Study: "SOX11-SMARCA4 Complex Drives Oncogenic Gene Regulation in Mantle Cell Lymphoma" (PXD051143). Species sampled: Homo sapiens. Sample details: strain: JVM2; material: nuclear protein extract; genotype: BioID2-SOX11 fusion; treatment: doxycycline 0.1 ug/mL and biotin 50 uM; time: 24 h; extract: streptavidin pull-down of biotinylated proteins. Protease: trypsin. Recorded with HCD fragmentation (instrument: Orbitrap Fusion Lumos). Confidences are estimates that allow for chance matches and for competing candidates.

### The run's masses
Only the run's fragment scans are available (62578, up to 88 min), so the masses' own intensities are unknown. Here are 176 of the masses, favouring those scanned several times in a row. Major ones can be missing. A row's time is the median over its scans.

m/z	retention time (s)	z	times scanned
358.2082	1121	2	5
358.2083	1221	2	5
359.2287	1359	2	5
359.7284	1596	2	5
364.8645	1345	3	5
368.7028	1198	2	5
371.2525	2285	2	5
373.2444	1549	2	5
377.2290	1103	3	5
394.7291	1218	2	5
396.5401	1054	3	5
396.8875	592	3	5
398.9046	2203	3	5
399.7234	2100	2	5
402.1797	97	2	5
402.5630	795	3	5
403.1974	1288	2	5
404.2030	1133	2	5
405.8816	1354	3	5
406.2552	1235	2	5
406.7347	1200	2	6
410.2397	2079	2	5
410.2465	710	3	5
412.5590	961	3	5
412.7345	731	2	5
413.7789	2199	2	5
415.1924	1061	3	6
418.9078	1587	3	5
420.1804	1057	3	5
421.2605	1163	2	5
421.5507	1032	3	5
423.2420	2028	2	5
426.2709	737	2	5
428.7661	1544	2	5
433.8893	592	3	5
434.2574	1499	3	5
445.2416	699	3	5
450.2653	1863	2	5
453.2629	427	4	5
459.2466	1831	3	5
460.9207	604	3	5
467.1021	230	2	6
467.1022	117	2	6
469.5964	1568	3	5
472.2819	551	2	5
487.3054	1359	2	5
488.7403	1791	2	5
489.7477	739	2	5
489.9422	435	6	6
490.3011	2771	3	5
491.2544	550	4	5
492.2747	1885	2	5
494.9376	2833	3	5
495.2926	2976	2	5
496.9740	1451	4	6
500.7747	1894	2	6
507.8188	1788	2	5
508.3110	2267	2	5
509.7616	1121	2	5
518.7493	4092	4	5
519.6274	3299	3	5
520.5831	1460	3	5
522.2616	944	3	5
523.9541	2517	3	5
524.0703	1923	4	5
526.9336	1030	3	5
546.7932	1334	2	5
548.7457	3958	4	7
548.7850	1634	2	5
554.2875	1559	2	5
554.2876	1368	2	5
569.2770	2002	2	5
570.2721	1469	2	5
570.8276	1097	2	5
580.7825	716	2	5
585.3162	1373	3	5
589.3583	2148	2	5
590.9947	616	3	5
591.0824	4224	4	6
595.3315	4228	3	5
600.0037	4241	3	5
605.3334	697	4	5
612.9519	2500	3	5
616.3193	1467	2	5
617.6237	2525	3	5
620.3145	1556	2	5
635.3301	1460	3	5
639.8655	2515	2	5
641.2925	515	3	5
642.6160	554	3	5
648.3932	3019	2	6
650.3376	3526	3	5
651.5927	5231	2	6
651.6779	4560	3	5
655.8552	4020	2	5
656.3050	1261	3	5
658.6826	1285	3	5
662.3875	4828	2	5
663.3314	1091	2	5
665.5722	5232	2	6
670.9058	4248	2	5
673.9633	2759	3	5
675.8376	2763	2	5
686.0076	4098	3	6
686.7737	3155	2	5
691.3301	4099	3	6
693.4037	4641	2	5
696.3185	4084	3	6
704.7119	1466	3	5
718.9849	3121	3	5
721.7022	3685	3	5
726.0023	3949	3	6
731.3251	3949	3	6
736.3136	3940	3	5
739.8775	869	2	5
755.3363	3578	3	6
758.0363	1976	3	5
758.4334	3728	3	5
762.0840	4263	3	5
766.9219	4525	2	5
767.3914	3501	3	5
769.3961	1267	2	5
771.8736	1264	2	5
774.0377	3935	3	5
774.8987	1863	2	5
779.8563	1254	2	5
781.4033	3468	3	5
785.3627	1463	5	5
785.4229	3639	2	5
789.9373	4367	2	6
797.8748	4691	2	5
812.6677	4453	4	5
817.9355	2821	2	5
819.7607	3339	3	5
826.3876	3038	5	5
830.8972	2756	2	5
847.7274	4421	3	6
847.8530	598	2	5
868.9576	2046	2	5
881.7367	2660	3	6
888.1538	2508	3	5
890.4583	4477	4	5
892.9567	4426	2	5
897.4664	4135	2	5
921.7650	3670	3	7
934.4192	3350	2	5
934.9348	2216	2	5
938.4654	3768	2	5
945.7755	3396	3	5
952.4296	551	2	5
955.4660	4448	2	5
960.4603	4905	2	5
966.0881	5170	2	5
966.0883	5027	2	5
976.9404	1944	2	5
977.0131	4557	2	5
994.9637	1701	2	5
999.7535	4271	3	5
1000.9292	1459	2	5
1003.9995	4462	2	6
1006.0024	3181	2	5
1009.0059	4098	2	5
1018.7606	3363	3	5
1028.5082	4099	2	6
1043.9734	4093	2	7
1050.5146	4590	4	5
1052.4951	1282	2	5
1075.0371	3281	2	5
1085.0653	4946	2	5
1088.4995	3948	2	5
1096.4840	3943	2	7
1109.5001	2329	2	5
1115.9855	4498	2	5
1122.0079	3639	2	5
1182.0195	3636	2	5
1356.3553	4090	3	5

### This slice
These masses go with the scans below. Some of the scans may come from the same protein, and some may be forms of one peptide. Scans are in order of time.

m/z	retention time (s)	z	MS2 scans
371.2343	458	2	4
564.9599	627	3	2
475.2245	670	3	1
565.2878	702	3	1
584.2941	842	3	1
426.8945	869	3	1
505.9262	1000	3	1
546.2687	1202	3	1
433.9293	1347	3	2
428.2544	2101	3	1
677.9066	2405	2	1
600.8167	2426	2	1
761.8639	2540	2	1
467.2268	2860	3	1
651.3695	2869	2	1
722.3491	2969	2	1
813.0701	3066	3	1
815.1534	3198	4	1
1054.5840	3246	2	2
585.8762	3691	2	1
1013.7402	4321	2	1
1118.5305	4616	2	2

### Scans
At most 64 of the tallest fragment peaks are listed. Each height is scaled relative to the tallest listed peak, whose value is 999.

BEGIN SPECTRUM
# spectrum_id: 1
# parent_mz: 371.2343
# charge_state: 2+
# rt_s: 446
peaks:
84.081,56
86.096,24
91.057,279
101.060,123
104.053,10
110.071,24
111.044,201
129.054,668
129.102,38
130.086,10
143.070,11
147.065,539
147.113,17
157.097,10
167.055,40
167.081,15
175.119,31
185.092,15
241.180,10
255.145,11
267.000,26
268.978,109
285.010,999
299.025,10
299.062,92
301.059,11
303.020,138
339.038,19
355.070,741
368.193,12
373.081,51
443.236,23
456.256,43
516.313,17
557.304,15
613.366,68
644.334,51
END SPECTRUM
Fragment annotation: 613.37 [y7], 84.08 [K-NH3 immonium], 129.10 [y1-H2O], 516.31 [y6], 147.11 [y1], 130.09 [y1-NH3]
Candidate peptides:
1. KPAAAGVK: fairly high, 90%

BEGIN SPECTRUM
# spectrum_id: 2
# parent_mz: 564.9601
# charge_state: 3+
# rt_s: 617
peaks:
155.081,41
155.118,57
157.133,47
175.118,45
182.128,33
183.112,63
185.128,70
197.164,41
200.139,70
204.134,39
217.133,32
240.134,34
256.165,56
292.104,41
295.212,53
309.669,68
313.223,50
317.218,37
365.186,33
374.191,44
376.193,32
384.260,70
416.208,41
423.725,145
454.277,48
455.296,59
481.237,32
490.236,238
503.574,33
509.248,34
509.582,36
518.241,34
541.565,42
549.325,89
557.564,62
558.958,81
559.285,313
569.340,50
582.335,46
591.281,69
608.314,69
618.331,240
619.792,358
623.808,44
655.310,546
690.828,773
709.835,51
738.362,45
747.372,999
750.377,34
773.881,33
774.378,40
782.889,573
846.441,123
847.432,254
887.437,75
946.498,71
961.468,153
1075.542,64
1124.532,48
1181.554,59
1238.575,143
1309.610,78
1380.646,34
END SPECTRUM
Fragment annotation: 747.37 [y6], 690.83 [y13++], 782.89 [y15++], 655.31 [y12++], 619.79 [y11++], 559.29 [prec-NH3+++], 847.43 [b9], 618.33 [y5], 490.24 [y4], 961.47 [y8], 423.73 [y7++], 1238.58 [y11], 846.44 [y7], 558.96 [prec-H2O+++], 1309.61 [y12], 946.50 [b10], 200.14 [b2], 185.13 [int(AL)], 384.26 [b4], 591.28 [y10++], 309.67 [y5++], 1075.54 [b11], 183.11 [b2-NH3], 1181.55 [y10], 455.30 [b5], 256.17 [int(ALA)], 295.21 [b3-H2O], 313.22 [b3], 569.34 [b7], 1124.53 [y9], 157.13 [int(AL-CO)], 175.12 [y1], 738.36 [y14-H2O++], 374.19 [y6++], 774.38 [y15-NH3++], 1380.65 [y13], 365.19 [y6-H2O++], 773.88 [y15-H2O++], 182.13 [b2-H2O], 481.24 [y8++], 376.19 [y3]
Candidate peptides:
1. KALAAGGYDVEKNNSR: high, 99%

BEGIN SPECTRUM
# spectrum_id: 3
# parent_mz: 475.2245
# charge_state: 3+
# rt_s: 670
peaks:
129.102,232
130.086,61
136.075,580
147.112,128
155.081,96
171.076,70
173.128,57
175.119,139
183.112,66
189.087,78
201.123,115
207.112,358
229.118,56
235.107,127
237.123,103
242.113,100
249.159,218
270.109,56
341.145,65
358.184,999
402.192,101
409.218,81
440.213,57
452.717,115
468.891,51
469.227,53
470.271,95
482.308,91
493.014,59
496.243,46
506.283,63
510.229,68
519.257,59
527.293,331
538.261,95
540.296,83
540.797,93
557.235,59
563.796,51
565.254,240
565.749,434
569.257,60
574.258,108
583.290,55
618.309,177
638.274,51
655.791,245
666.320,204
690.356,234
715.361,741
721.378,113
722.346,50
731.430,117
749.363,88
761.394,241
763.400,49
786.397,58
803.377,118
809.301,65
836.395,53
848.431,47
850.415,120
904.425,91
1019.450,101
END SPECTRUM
Fragment annotation: 136.08 [Y immonium], 565.75 [y9-NH3++], 655.79 [y10++], 565.25 [y9-H2O++], 249.16 [a2], 666.32 [y5], 175.12 [y1], 803.38 [y6], 452.72 [y7++], 574.26 [y9++], 1019.45 [y8], 402.19 [y6++], 538.26 [y4], 904.43 [y7], 409.22 [y3], 510.23 [y8++]
Candidate peptides:
1. LYQDTHQEYAR: high, 99%
Likely interfering peptide: TSAYGPPTR, 2+, precursor 475.24. Ions: 189.09 [b2], 470.27 [y4], 527.29 [y5], 690.36 [y6], 761.39 [y7]

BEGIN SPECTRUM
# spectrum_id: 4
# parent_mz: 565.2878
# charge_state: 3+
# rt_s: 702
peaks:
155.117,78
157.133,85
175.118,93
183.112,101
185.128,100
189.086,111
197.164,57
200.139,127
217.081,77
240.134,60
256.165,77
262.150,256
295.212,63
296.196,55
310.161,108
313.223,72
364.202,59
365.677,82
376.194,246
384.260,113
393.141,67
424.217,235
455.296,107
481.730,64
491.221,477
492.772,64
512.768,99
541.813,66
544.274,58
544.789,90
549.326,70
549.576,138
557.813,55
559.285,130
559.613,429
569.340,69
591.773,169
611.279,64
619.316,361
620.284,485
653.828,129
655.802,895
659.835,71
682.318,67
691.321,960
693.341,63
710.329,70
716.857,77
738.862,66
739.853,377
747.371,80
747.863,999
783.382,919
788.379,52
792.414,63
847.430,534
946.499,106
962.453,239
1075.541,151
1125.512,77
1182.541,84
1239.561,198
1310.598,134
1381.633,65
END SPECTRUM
Against scan 2, the neutral mass is about 0.98 Da heavier. The peaks in common include that scan's b4, b5, b7, b9, b10, b11, y1 and y3. Shifted by that mass, divided by the ion's charge: scan 2's y4 to 491.22, y5 to 619.32, y5++ to 310.16, y8 to 962.45, y8++ to 481.73.
Fragment annotation: 747.86 [y14++], 691.32 [y13++], 783.38 [y15++], 655.80 [y12++], 847.43 [b9], 620.28 [y11++], 491.22 [y4], 559.61 [prec-NH3+++], 619.32 [y5], 262.15 [y2], 376.19 [y3], 962.45 [y8], 424.22 [b9++], 1239.56 [y11], 591.77 [y10++], 1075.54 [b11], 1310.60 [y12], 559.29 [prec-H2O+++], 200.14 [b2], 384.26 [b4], 310.16 [y5++], 455.30 [b5], 946.50 [b10], 183.11 [b2-NH3], 185.13 [int(AL)], 175.12 [y1], 157.13 [int(AL-CO)], 1182.54 [y10], 365.68 [y6-H2O++], 716.86 [b14++], 1125.51 [y9], 256.17 [int(ALA)], 313.22 [b3], 659.84 [b13++], 569.34 [b7], 393.14 [int(GGYD)], 682.32 [y13-H2O++], 738.86 [y14-H2O++], 1381.63 [y13], 481.73 [y8++], 611.28 [y11-H2O++], 295.21 [b3-H2O], 296.20 [b3-NH3]
Candidate peptides:
1. KALAAGGYDVEKN[Deamidated]NSR: fairly high, 95%

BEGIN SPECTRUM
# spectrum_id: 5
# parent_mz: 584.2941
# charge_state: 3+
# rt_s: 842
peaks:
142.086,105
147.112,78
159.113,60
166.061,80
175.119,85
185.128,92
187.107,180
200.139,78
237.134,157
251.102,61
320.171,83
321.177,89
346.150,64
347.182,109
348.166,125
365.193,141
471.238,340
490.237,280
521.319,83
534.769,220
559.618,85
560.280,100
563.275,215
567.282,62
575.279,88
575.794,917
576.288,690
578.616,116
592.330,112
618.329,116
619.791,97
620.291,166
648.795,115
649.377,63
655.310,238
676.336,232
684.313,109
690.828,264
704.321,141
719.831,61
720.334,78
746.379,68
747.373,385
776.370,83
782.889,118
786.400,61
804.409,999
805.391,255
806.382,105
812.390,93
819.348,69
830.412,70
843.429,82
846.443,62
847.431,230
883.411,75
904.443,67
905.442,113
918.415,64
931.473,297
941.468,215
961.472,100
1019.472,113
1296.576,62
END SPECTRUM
Fragment annotation: none
Candidate peptides: no confident match

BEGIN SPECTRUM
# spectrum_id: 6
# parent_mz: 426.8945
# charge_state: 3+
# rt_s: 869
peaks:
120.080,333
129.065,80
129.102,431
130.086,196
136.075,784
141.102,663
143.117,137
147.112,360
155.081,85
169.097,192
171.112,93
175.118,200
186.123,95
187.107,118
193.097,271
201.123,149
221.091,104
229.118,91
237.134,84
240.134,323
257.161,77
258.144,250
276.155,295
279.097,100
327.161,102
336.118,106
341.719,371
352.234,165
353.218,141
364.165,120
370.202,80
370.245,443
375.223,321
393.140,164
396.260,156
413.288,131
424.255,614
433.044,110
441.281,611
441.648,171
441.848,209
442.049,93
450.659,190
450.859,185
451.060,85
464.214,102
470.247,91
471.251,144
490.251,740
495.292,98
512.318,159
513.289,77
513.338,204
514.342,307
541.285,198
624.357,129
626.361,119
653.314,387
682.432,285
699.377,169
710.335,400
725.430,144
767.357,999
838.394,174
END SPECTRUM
Fragment annotation: 767.36 [y7], 136.08 [Y immonium], 490.25 [y4], 424.26 [b4-NH3], 441.28 [b4], 370.25 [b3], 129.10 [y1-H2O], 710.34 [y6], 653.31 [y5], 147.11 [y1], 120.08 [b2-H2O++], 240.13 [b2-NH3], 375.22 [y3], 276.16 [y2], 193.10 [int(GY-CO)], 258.14 [y2-H2O], 130.09 [y1-NH3], 838.39 [y8], 352.23 [b3-H2O], 393.14 [int(GGYD)], 512.32 [b5], 201.12 [int(VE-CO)], 353.22 [b3-NH3], 413.29 [a4], 626.36 [b7], 336.12 [int(GYD)], 221.09 [int(GY)], 327.16 [y5++], 279.10 [int(YD)], 495.29 [b5-NH3], 186.12 [b1], 229.12 [int(VE)], 129.07 [int(AG)], 257.16 [b2]
Candidate peptides:
1. [Carbamidomethyl]-KALAAGGYDVEK: medium, 75%
2. K[Carbamidomethyl]ALAAGGYDVEK: very low, 10%
The peaks do not settle the modification site.

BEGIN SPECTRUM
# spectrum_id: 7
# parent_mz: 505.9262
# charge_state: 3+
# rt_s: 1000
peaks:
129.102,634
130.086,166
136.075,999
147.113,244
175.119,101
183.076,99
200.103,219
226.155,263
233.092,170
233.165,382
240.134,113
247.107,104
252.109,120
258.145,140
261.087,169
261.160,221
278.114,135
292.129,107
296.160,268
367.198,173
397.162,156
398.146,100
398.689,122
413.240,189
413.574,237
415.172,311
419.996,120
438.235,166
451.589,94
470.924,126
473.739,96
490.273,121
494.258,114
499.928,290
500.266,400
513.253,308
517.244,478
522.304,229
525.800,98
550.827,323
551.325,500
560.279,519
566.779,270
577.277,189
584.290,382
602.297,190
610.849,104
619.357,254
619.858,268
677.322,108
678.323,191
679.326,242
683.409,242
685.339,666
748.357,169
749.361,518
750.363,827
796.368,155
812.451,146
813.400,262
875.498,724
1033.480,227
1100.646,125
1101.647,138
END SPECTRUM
Fragment annotation: 136.08 [Y immonium], 685.34 [y6], 517.24 [y9++], 500.27 [prec-H2O+++ 13C], 584.29 [y5], 513.25 [y4], 499.93 [prec-H2O+++], 566.78 [y10++], 296.16 [b3-NH3], 813.40 [y7], 522.30 [b6-H2O], 1033.48 [y9], 200.10 [b2], 602.30 [y11++], 367.20 [b4-NH3], 796.37 [y7-NH3], 398.69 [y7-NH3++], 175.12 [y1], 183.08 [b2-NH3]
Candidate peptides:
1. QALAVGYQTASHNR: high, 99%

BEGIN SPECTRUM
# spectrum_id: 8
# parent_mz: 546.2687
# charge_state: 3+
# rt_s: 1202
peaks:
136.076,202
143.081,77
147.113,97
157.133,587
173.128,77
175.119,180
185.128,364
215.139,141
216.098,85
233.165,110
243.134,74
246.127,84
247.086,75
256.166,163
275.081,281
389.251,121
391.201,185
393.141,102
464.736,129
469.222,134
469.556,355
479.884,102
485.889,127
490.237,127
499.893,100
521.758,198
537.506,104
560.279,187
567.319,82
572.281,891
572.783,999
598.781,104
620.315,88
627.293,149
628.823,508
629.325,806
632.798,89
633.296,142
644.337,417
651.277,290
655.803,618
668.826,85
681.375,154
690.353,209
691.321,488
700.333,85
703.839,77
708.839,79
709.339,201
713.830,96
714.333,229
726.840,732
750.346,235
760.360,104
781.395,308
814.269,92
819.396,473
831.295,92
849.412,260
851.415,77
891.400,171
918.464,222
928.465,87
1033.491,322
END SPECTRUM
Fragment annotation: none
Candidate peptides: none found

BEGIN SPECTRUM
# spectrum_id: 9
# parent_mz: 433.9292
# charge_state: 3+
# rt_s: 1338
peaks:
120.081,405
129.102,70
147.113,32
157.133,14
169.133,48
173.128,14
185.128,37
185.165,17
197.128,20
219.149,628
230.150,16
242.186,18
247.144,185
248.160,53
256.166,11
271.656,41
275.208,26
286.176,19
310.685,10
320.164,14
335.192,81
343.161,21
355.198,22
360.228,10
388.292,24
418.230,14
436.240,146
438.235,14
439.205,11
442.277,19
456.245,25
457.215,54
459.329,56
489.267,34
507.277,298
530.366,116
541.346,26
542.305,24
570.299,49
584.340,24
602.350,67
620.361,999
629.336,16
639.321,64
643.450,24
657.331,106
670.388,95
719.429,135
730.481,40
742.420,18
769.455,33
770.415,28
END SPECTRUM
Fragment annotation: 530.37 [y5], 657.33 [b6], 129.10 [y1-H2O], 639.32 [b6-H2O], 459.33 [y4], 457.22 [b4], 570.30 [b5], 730.48 [y7], 147.11 [y1], 770.42 [b7], 275.21 [y2], 388.29 [y3], 643.45 [y6], 542.31 [a5], 742.42 [a7], 629.34 [a6], 320.16 [b6-H2O++], 439.21 [b4-H2O]
Candidate peptides:
1. ERNGLSLAALKK: high, 99%
Likely interfering peptide: FVIATSTK, 2+, precursor 433.75. Ions: 247.14 [b2], 248.16 [y2], 335.19 [y3], 360.23 [b3], 436.24 [y4], 507.28 [y5], 620.36 [y6], 719.43 [y7]

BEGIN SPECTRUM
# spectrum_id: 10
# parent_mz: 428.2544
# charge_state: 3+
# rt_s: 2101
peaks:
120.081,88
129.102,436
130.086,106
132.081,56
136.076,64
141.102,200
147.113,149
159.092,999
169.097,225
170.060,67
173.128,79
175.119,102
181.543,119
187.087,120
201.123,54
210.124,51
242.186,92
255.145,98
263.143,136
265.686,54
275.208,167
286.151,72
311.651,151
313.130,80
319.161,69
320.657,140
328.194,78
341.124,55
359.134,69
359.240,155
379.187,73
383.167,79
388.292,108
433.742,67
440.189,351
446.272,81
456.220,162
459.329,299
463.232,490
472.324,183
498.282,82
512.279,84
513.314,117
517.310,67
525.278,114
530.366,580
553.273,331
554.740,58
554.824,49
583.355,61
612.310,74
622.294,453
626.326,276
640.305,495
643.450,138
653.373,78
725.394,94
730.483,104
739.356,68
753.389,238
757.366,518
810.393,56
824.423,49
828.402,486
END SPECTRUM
Against scan 9, this peptide measures about 17.02 Da lighter. Recurring here: scan 9's y1, y2, y3, y4, y5, y6 and y7. Shifted by that mass: that scan's b4 to 440.19, b5 to 553.27, b6 to 640.31, b7 to 753.39.
Fragment annotation: 530.37 [y5], 640.31 [b6], 622.29 [b6-H2O], 129.10 [y1-H2O], 440.19 [b4], 553.27 [b5], 459.33 [y4], 753.39 [b7], 275.21 [y2], 311.65 [b6-H2O++], 147.11 [y1], 320.66 [b6++], 643.45 [y6], 525.28 [a5], 388.29 [y3], 130.09 [y1-NH3], 730.48 [y7], 725.39 [a7], 383.17 [b3], 612.31 [a6], 286.15 [b2], 265.69 [y5++], 824.42 [b8]
Candidate peptides:
1. ERN[Ammonia-loss]GLSLAALKK: medium, 75%

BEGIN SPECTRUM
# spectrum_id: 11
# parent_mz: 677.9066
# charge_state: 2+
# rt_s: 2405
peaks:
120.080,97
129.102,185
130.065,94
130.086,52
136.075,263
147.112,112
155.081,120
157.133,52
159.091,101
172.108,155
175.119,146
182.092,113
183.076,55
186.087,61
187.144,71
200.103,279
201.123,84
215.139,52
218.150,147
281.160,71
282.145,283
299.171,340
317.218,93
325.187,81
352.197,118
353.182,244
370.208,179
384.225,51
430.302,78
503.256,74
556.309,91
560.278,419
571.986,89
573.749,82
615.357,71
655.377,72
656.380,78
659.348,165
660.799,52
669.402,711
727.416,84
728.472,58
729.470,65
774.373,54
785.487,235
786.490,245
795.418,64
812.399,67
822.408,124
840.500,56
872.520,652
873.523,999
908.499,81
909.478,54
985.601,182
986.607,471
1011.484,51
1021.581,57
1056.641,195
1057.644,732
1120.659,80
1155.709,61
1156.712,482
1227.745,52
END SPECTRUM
Fragment annotation: 872.52 [y9], 299.17 [b3], 282.15 [b3-NH3], 200.10 [b2], 353.18 [b4-NH3], 785.49 [y8], 1056.64 [y11], 129.10 [y1-H2O], 985.60 [y10], 370.21 [b4], 172.11 [a2], 218.15 [y2], 352.20 [b4-H2O], 182.09 [b2-H2O], 147.11 [y1], 317.22 [y3], 201.12 [y2-NH3], 430.30 [y4], 281.16 [b3-H2O], 1155.71 [y12], 186.09 [int(GQ)], 728.47 [y7], 183.08 [b2-NH3], 130.09 [y1-NH3]
Candidate peptides:
1. QAVAISGGQILVAK: high, 99%

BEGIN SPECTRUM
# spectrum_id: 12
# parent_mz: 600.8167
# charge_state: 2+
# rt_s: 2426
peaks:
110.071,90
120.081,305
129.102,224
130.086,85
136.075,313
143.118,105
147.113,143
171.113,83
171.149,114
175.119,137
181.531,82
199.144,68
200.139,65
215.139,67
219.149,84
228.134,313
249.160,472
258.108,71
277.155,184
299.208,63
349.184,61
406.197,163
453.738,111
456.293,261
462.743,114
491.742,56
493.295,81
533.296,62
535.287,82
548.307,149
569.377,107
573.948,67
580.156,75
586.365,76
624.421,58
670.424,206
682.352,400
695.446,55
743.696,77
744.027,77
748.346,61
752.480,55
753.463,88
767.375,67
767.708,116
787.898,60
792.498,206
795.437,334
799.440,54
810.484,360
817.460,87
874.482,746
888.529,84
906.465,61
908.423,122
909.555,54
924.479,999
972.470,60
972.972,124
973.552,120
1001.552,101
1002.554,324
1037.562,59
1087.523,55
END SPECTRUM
Fragment annotation: 924.48 [y7], 249.16 [a2], 682.35 [y5], 795.44 [y6], 136.08 [Y immonium], 120.08 [F immonium], 277.16 [b2], 406.20 [b3], 175.12 [y1], 462.74 [y7++], 453.74 [y7-H2O++], 535.29 [y4], 906.47 [y7-H2O], 349.18 [y3], 1037.56 [y8]
Candidate peptides:
1. YIEIFK[Carboxymethyl]SSR: medium, 75%

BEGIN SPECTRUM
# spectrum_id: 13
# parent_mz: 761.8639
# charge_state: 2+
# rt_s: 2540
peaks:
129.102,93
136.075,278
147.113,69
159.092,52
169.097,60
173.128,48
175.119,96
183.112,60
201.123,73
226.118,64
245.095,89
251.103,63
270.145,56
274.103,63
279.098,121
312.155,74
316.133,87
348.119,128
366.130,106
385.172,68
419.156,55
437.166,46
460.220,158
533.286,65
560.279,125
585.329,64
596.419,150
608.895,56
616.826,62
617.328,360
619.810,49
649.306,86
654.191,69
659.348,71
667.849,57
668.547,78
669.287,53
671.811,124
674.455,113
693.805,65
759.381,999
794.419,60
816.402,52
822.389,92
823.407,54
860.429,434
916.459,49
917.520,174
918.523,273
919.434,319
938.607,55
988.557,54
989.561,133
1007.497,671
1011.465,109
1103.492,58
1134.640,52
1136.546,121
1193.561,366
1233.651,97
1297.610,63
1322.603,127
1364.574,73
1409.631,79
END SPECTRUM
Fragment annotation: 759.38 [y6], 1007.50 [y8], 860.43 [y7], 1193.56 [y10], 1322.60 [y11], 1136.55 [y9], 175.12 [y1], 1409.63 [y12], 312.16 [b3-H2O], 201.12 [b2], 533.29 [y4], 274.10 [int(SEG)], 183.11 [b2-H2O], 173.13 [a2]
Candidate peptides:
1. LSEGEFTPEMQVR: high, 99%

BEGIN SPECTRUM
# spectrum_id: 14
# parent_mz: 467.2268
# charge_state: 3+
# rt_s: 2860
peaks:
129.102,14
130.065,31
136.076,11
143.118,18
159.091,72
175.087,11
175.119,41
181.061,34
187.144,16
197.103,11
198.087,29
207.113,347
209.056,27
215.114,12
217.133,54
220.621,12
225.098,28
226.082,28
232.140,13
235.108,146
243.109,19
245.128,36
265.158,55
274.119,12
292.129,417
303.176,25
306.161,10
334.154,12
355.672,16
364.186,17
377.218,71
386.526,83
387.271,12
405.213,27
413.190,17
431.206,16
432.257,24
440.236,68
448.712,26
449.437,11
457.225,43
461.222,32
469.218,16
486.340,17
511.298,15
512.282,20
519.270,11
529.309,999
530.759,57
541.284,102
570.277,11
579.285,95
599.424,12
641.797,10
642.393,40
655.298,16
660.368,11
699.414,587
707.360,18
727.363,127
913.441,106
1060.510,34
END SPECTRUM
Fragment annotation: 727.36 [y5], 913.44 [y6], 541.28 [y4], 579.29 [y8++], 386.53 [y8+++], 159.09 [W immonium], 440.24 [y3], 530.76 [y7++], 457.23 [y6++], 175.12 [y1], 1060.51 [y7], 461.22 [prec-H2O+++], 226.08 [b2-NH3], 225.10 [b2-H2O], 448.71 [y6-NH3++], 303.18 [y2], 243.11 [b2], 364.19 [y5++], 431.21 [int(PFW)], 355.67 [y5-NH3++], 469.22 [b4-H2O], 655.30 [b5-H2O], 215.11 [a2], 220.62 [y3++], 570.28 [y8-H2O++]
Candidate peptides:
1. QNPFWWTHQR: high, 99%
Likely interfering peptide: SFGLPSIGR, 2+, precursor 467.26. Ions: 232.14 [y2], 235.11 [b2], 292.13 [b3], 405.21 [b4], 432.26 [y4], 529.31 [y5], 642.39 [y6], 699.41 [y7]

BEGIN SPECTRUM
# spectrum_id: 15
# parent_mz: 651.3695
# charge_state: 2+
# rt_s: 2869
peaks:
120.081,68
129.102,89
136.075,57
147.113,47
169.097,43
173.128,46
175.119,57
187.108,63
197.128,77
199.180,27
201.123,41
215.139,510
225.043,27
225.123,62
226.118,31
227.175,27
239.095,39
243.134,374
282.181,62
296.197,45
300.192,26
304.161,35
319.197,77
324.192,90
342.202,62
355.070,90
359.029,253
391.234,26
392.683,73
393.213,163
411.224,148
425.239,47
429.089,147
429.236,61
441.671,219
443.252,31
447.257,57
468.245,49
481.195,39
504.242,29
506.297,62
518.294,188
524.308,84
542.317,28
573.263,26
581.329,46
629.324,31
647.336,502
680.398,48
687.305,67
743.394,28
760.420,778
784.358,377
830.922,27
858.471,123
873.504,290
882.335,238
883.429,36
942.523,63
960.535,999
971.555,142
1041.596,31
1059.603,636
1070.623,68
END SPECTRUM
Fragment annotation: 960.54 [y9], 760.42 [y7], 1059.60 [y10], 215.14 [a2], 647.34 [y6], 243.13 [b2], 873.50 [y8], 518.29 [y5], 411.22 [b4-H2O], 324.19 [b3-H2O], 129.10 [y1-H2O], 524.31 [b5-H2O], 319.20 [y3], 942.52 [y9-H2O], 187.11 [int(VS)], 282.18 [int(IVS-H2O)], 342.20 [b3], 225.12 [b2-H2O], 429.24 [b4], 447.26 [y4], 147.11 [y1], 169.10 [int(VS-H2O)], 201.12 [y2-NH3], 1041.60 [y10-H2O], 443.25 [int(SLIE)], 629.32 [y6-H2O], 542.32 [b5], 743.39 [y7-NH3], 227.18 [int(LI)], 199.18 [int(LI-CO)], 300.19 [int(IVS)]
Candidate peptides:
1. EIVSLIEAQTAK: high, 99%

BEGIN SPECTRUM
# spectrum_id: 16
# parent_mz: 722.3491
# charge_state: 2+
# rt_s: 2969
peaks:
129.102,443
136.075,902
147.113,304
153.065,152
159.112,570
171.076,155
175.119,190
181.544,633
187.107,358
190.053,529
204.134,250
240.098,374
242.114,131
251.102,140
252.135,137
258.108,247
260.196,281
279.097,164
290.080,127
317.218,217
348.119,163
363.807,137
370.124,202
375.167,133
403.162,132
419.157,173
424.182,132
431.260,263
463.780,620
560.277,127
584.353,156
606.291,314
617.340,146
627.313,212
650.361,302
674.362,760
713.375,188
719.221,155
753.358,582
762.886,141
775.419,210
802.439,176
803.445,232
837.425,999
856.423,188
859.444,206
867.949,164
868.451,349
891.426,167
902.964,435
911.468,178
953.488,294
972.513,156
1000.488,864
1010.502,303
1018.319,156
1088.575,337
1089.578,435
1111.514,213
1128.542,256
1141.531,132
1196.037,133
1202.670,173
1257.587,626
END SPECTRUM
Fragment annotation: 837.43 [y7], 136.08 [Y immonium], 1000.49 [y8], 674.36 [y6], 1257.59 [y10], 159.11 [a2], 129.10 [y1-H2O], 187.11 [b2], 147.11 [y1], 431.26 [y4], 1128.54 [y9], 204.13 [y2], 317.22 [y3], 1111.51 [y9-NH3], 617.34 [y5]
Candidate peptides:
1. SVEQYYGWNIGK: high, 99%

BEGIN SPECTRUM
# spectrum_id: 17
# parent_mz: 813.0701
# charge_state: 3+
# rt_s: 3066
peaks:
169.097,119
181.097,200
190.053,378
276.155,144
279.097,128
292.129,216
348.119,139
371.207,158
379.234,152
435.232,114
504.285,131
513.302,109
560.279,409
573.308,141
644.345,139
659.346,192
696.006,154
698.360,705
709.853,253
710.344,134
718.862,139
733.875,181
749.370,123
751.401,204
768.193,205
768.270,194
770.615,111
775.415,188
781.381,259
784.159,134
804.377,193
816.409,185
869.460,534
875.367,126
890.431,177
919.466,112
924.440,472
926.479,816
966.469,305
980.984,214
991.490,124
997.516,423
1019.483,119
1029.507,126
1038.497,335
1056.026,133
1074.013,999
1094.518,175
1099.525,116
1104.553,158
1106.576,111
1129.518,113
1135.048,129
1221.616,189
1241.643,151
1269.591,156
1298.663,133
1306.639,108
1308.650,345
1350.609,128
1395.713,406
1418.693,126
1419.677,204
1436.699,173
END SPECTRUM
Fragment annotation: 926.48 [y9], 698.36 [y14++], 869.46 [y8], 997.52 [y10], 1395.71 [y14], 733.88 [y15++], 379.23 [int(PPLA)], 1241.64 [y12], 573.31 [y5], 644.35 [y6], 1298.66 [y13], 749.37 [b8-H2O], 435.23 [y8++]
Candidate peptides:
1. [Acetyl]-STPPLAASGM[Oxidation]APGPFAGPQAQQAAR: fairly high, 90%

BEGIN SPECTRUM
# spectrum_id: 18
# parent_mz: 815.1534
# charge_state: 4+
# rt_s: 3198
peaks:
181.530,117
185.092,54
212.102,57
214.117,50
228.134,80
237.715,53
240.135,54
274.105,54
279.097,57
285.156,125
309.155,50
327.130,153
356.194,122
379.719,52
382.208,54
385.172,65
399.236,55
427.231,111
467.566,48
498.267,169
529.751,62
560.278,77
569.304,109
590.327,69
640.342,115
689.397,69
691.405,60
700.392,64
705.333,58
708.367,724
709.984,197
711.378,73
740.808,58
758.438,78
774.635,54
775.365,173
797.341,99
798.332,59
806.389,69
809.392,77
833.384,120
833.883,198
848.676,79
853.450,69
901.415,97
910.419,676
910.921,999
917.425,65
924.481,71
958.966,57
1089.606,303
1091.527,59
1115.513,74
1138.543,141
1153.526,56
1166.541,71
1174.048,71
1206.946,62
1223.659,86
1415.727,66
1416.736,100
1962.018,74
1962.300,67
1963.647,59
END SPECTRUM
Fragment annotation: 910.92 [y21++ 13C], 910.42 [y21++], 833.88 [y19++ 13C], 775.37 [y8], 498.27 [b7], 285.16 [b4], 356.19 [b5], 833.38 [y19++], 640.34 [b9], 427.23 [b6], 569.30 [b8], 901.42 [y21-H2O++], 1115.51 [y12], 711.38 [b10], 924.48 [b13], 853.45 [b12], 529.75 [y11++], 212.10 [int(GPG)], 399.24 [a6], 214.12 [b3], 309.16 [int(PGPG)]
Candidate peptides:
1. AAAAAAAAAAAAASVGGTIPGPGPGGGQGPGEGGEGQTAR: fairly high, 90%
Likely interfering peptide: TIPNDPGFVVTLSNR, 2+, precursor 815.43. Ions: 590.33 [y5], 689.40 [y6], 1089.61 [y10], 1415.73 [y13]

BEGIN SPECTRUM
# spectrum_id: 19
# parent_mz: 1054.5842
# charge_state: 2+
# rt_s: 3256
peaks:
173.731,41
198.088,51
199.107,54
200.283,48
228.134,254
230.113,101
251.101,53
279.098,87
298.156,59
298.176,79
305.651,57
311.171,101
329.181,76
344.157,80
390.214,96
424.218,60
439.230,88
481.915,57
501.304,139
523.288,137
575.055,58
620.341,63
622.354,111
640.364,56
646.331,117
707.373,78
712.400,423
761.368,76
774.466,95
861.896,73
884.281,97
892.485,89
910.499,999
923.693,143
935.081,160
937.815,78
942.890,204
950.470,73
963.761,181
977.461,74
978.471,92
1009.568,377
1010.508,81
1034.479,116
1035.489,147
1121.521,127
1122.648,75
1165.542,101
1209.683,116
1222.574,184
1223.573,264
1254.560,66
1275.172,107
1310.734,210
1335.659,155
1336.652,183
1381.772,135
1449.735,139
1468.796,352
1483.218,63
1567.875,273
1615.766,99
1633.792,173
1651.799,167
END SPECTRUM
Fragment annotation: 910.50 [y9], 712.40 [y7], 1009.57 [y10], 1468.80 [y15], 1567.88 [y16], 1310.73 [y13], 501.30 [y5], 523.29 [b6-H2O], 1381.77 [y14], 1209.68 [y12], 622.35 [b7-H2O], 892.49 [y9-H2O], 298.18 [int(PTV)], 1122.65 [y11], 620.34 [int(PTPNPI)], 424.22 [b5-H2O], 640.36 [b7], 199.11 [int(TP)]
Candidate peptides:
1. AATPTVVSATSLVPTPNPISGK: fairly high, 90%

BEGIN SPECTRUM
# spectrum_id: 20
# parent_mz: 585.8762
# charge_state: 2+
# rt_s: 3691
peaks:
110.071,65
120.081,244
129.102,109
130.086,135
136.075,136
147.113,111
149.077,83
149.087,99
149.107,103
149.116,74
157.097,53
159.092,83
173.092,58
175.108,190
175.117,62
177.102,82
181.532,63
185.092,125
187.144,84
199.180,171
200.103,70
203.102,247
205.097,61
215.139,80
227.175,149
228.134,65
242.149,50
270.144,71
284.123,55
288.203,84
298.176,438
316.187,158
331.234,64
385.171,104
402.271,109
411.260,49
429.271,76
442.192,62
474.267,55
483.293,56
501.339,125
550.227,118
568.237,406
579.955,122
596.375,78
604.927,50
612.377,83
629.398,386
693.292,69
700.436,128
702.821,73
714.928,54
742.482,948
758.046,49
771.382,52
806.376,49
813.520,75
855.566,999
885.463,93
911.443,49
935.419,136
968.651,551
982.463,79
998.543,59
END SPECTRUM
Fragment annotation: 855.57 [y8], 742.48 [y7], 968.65 [y9], 298.18 [b3-H2O], 629.40 [y6], 203.10 [b2], 175.11 [a2], 199.18 [int(IL-CO)], 316.19 [b3], 227.18 [int(IL)], 130.09 [y1-NH3], 185.09 [b2-H2O], 501.34 [y5], 147.11 [y1], 129.10 [y1-H2O], 402.27 [y4], 187.14 [int(TI-CO)], 612.38 [y6-NH3], 215.14 [int(TI)], 429.27 [b4], 228.13 [int(QV)], 331.23 [y3], 242.15 [int(LQ)], 411.26 [b4-H2O]
Candidate peptides:
1. TTILLQVAALK: high, 99%

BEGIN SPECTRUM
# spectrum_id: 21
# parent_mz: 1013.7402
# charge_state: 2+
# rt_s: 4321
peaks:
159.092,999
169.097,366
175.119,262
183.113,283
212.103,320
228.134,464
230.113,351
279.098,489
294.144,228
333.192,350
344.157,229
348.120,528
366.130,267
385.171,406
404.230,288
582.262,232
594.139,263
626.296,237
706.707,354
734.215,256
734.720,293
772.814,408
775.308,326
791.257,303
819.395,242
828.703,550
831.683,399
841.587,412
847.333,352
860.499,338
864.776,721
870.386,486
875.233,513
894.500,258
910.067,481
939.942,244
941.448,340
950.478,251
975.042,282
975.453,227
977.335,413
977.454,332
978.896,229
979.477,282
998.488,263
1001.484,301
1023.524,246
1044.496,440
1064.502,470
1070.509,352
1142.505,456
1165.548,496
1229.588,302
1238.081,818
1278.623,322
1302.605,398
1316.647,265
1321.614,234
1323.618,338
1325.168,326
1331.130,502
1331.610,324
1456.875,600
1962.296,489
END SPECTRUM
Fragment annotation: none
Candidate peptides: unknown

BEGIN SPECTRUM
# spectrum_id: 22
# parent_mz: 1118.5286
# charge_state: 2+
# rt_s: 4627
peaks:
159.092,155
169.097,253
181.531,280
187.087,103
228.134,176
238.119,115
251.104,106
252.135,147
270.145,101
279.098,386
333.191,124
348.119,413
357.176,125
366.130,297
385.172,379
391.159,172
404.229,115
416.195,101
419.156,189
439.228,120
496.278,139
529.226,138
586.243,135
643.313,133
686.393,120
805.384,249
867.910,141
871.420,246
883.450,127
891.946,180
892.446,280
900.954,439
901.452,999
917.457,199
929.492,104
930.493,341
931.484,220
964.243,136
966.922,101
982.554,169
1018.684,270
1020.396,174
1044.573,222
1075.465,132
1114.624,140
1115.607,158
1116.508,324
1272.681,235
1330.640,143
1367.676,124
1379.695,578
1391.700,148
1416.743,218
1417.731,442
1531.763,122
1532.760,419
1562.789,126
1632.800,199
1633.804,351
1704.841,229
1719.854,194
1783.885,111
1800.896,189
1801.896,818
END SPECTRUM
Fragment annotation: none
Candidate peptides: unknown

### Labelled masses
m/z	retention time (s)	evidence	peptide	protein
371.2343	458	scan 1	KPAAAGVK	H1-5
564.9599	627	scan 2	KALAAGGYDVEKNNSR	H1-5
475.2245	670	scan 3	LYQDTHQEYAR	ICE1
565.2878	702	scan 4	KALAAGGYDVEKN[Deamidated]NSR	H1-5
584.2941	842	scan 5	unknown	-
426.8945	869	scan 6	[Carbamidomethyl]-KALAAGGYDVEK (site uncertain)	H1-5
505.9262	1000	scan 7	QALAVGYQTASHNR	YEATS2
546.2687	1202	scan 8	unknown	-
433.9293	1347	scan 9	ERNGLSLAALKK	H1-5
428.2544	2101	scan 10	ERN[Ammonia-loss]GLSLAALKK (uncertain)	H1-5, if the peptide is right
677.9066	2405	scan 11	QAVAISGGQILVAK	YEATS2
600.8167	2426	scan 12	YIEIFK[Carboxymethyl]SSR (uncertain)	HNRNPH1 (or a close relative), if the peptide is right
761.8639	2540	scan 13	LSEGEFTPEMQVR	ASXL2
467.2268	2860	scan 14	QNPFWWTHQR	PRPF8
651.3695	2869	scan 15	EIVSLIEAQTAK	PCF11
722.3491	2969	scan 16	SVEQYYGWNIGK	YEATS2
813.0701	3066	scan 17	[Acetyl]-STPPLAASGM[Oxidation]APGPFAGPQAQQAAR	MED30
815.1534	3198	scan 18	AAAAAAAAAAAAASVGGTIPGPGPGGGQGPGEGGEGQTAR	ASXL2
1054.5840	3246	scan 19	AATPTVVSATSLVPTPNPISGK	YEATS2
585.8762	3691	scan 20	TTILLQVAALK	DOCK2
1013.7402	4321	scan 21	unknown	-
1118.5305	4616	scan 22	unknown	-

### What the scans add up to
- Scans 1, 2, 4, 6 and 9: 4 peptides of Histone H1.5 (H1-5, P16401). These scans cover residues 56-82 and 161-168 of its 226 residues. Scan 10 may belong here too.
- Scans 7, 11, 16 and 19: 4 peptides of YEATS domain-containing protein 2 (YEATS2, Q9ULM3). These scans cover residues 665-678, 1007-1028, 1178-1189 and 1374-1387 of its 1422 residues.
- Scans 13 and 18: 2 peptides of Putative Polycomb group protein ASXL2 (ASXL2, Q76L83). These scans cover residues 343-355 and 672-711 of its 1435 residues.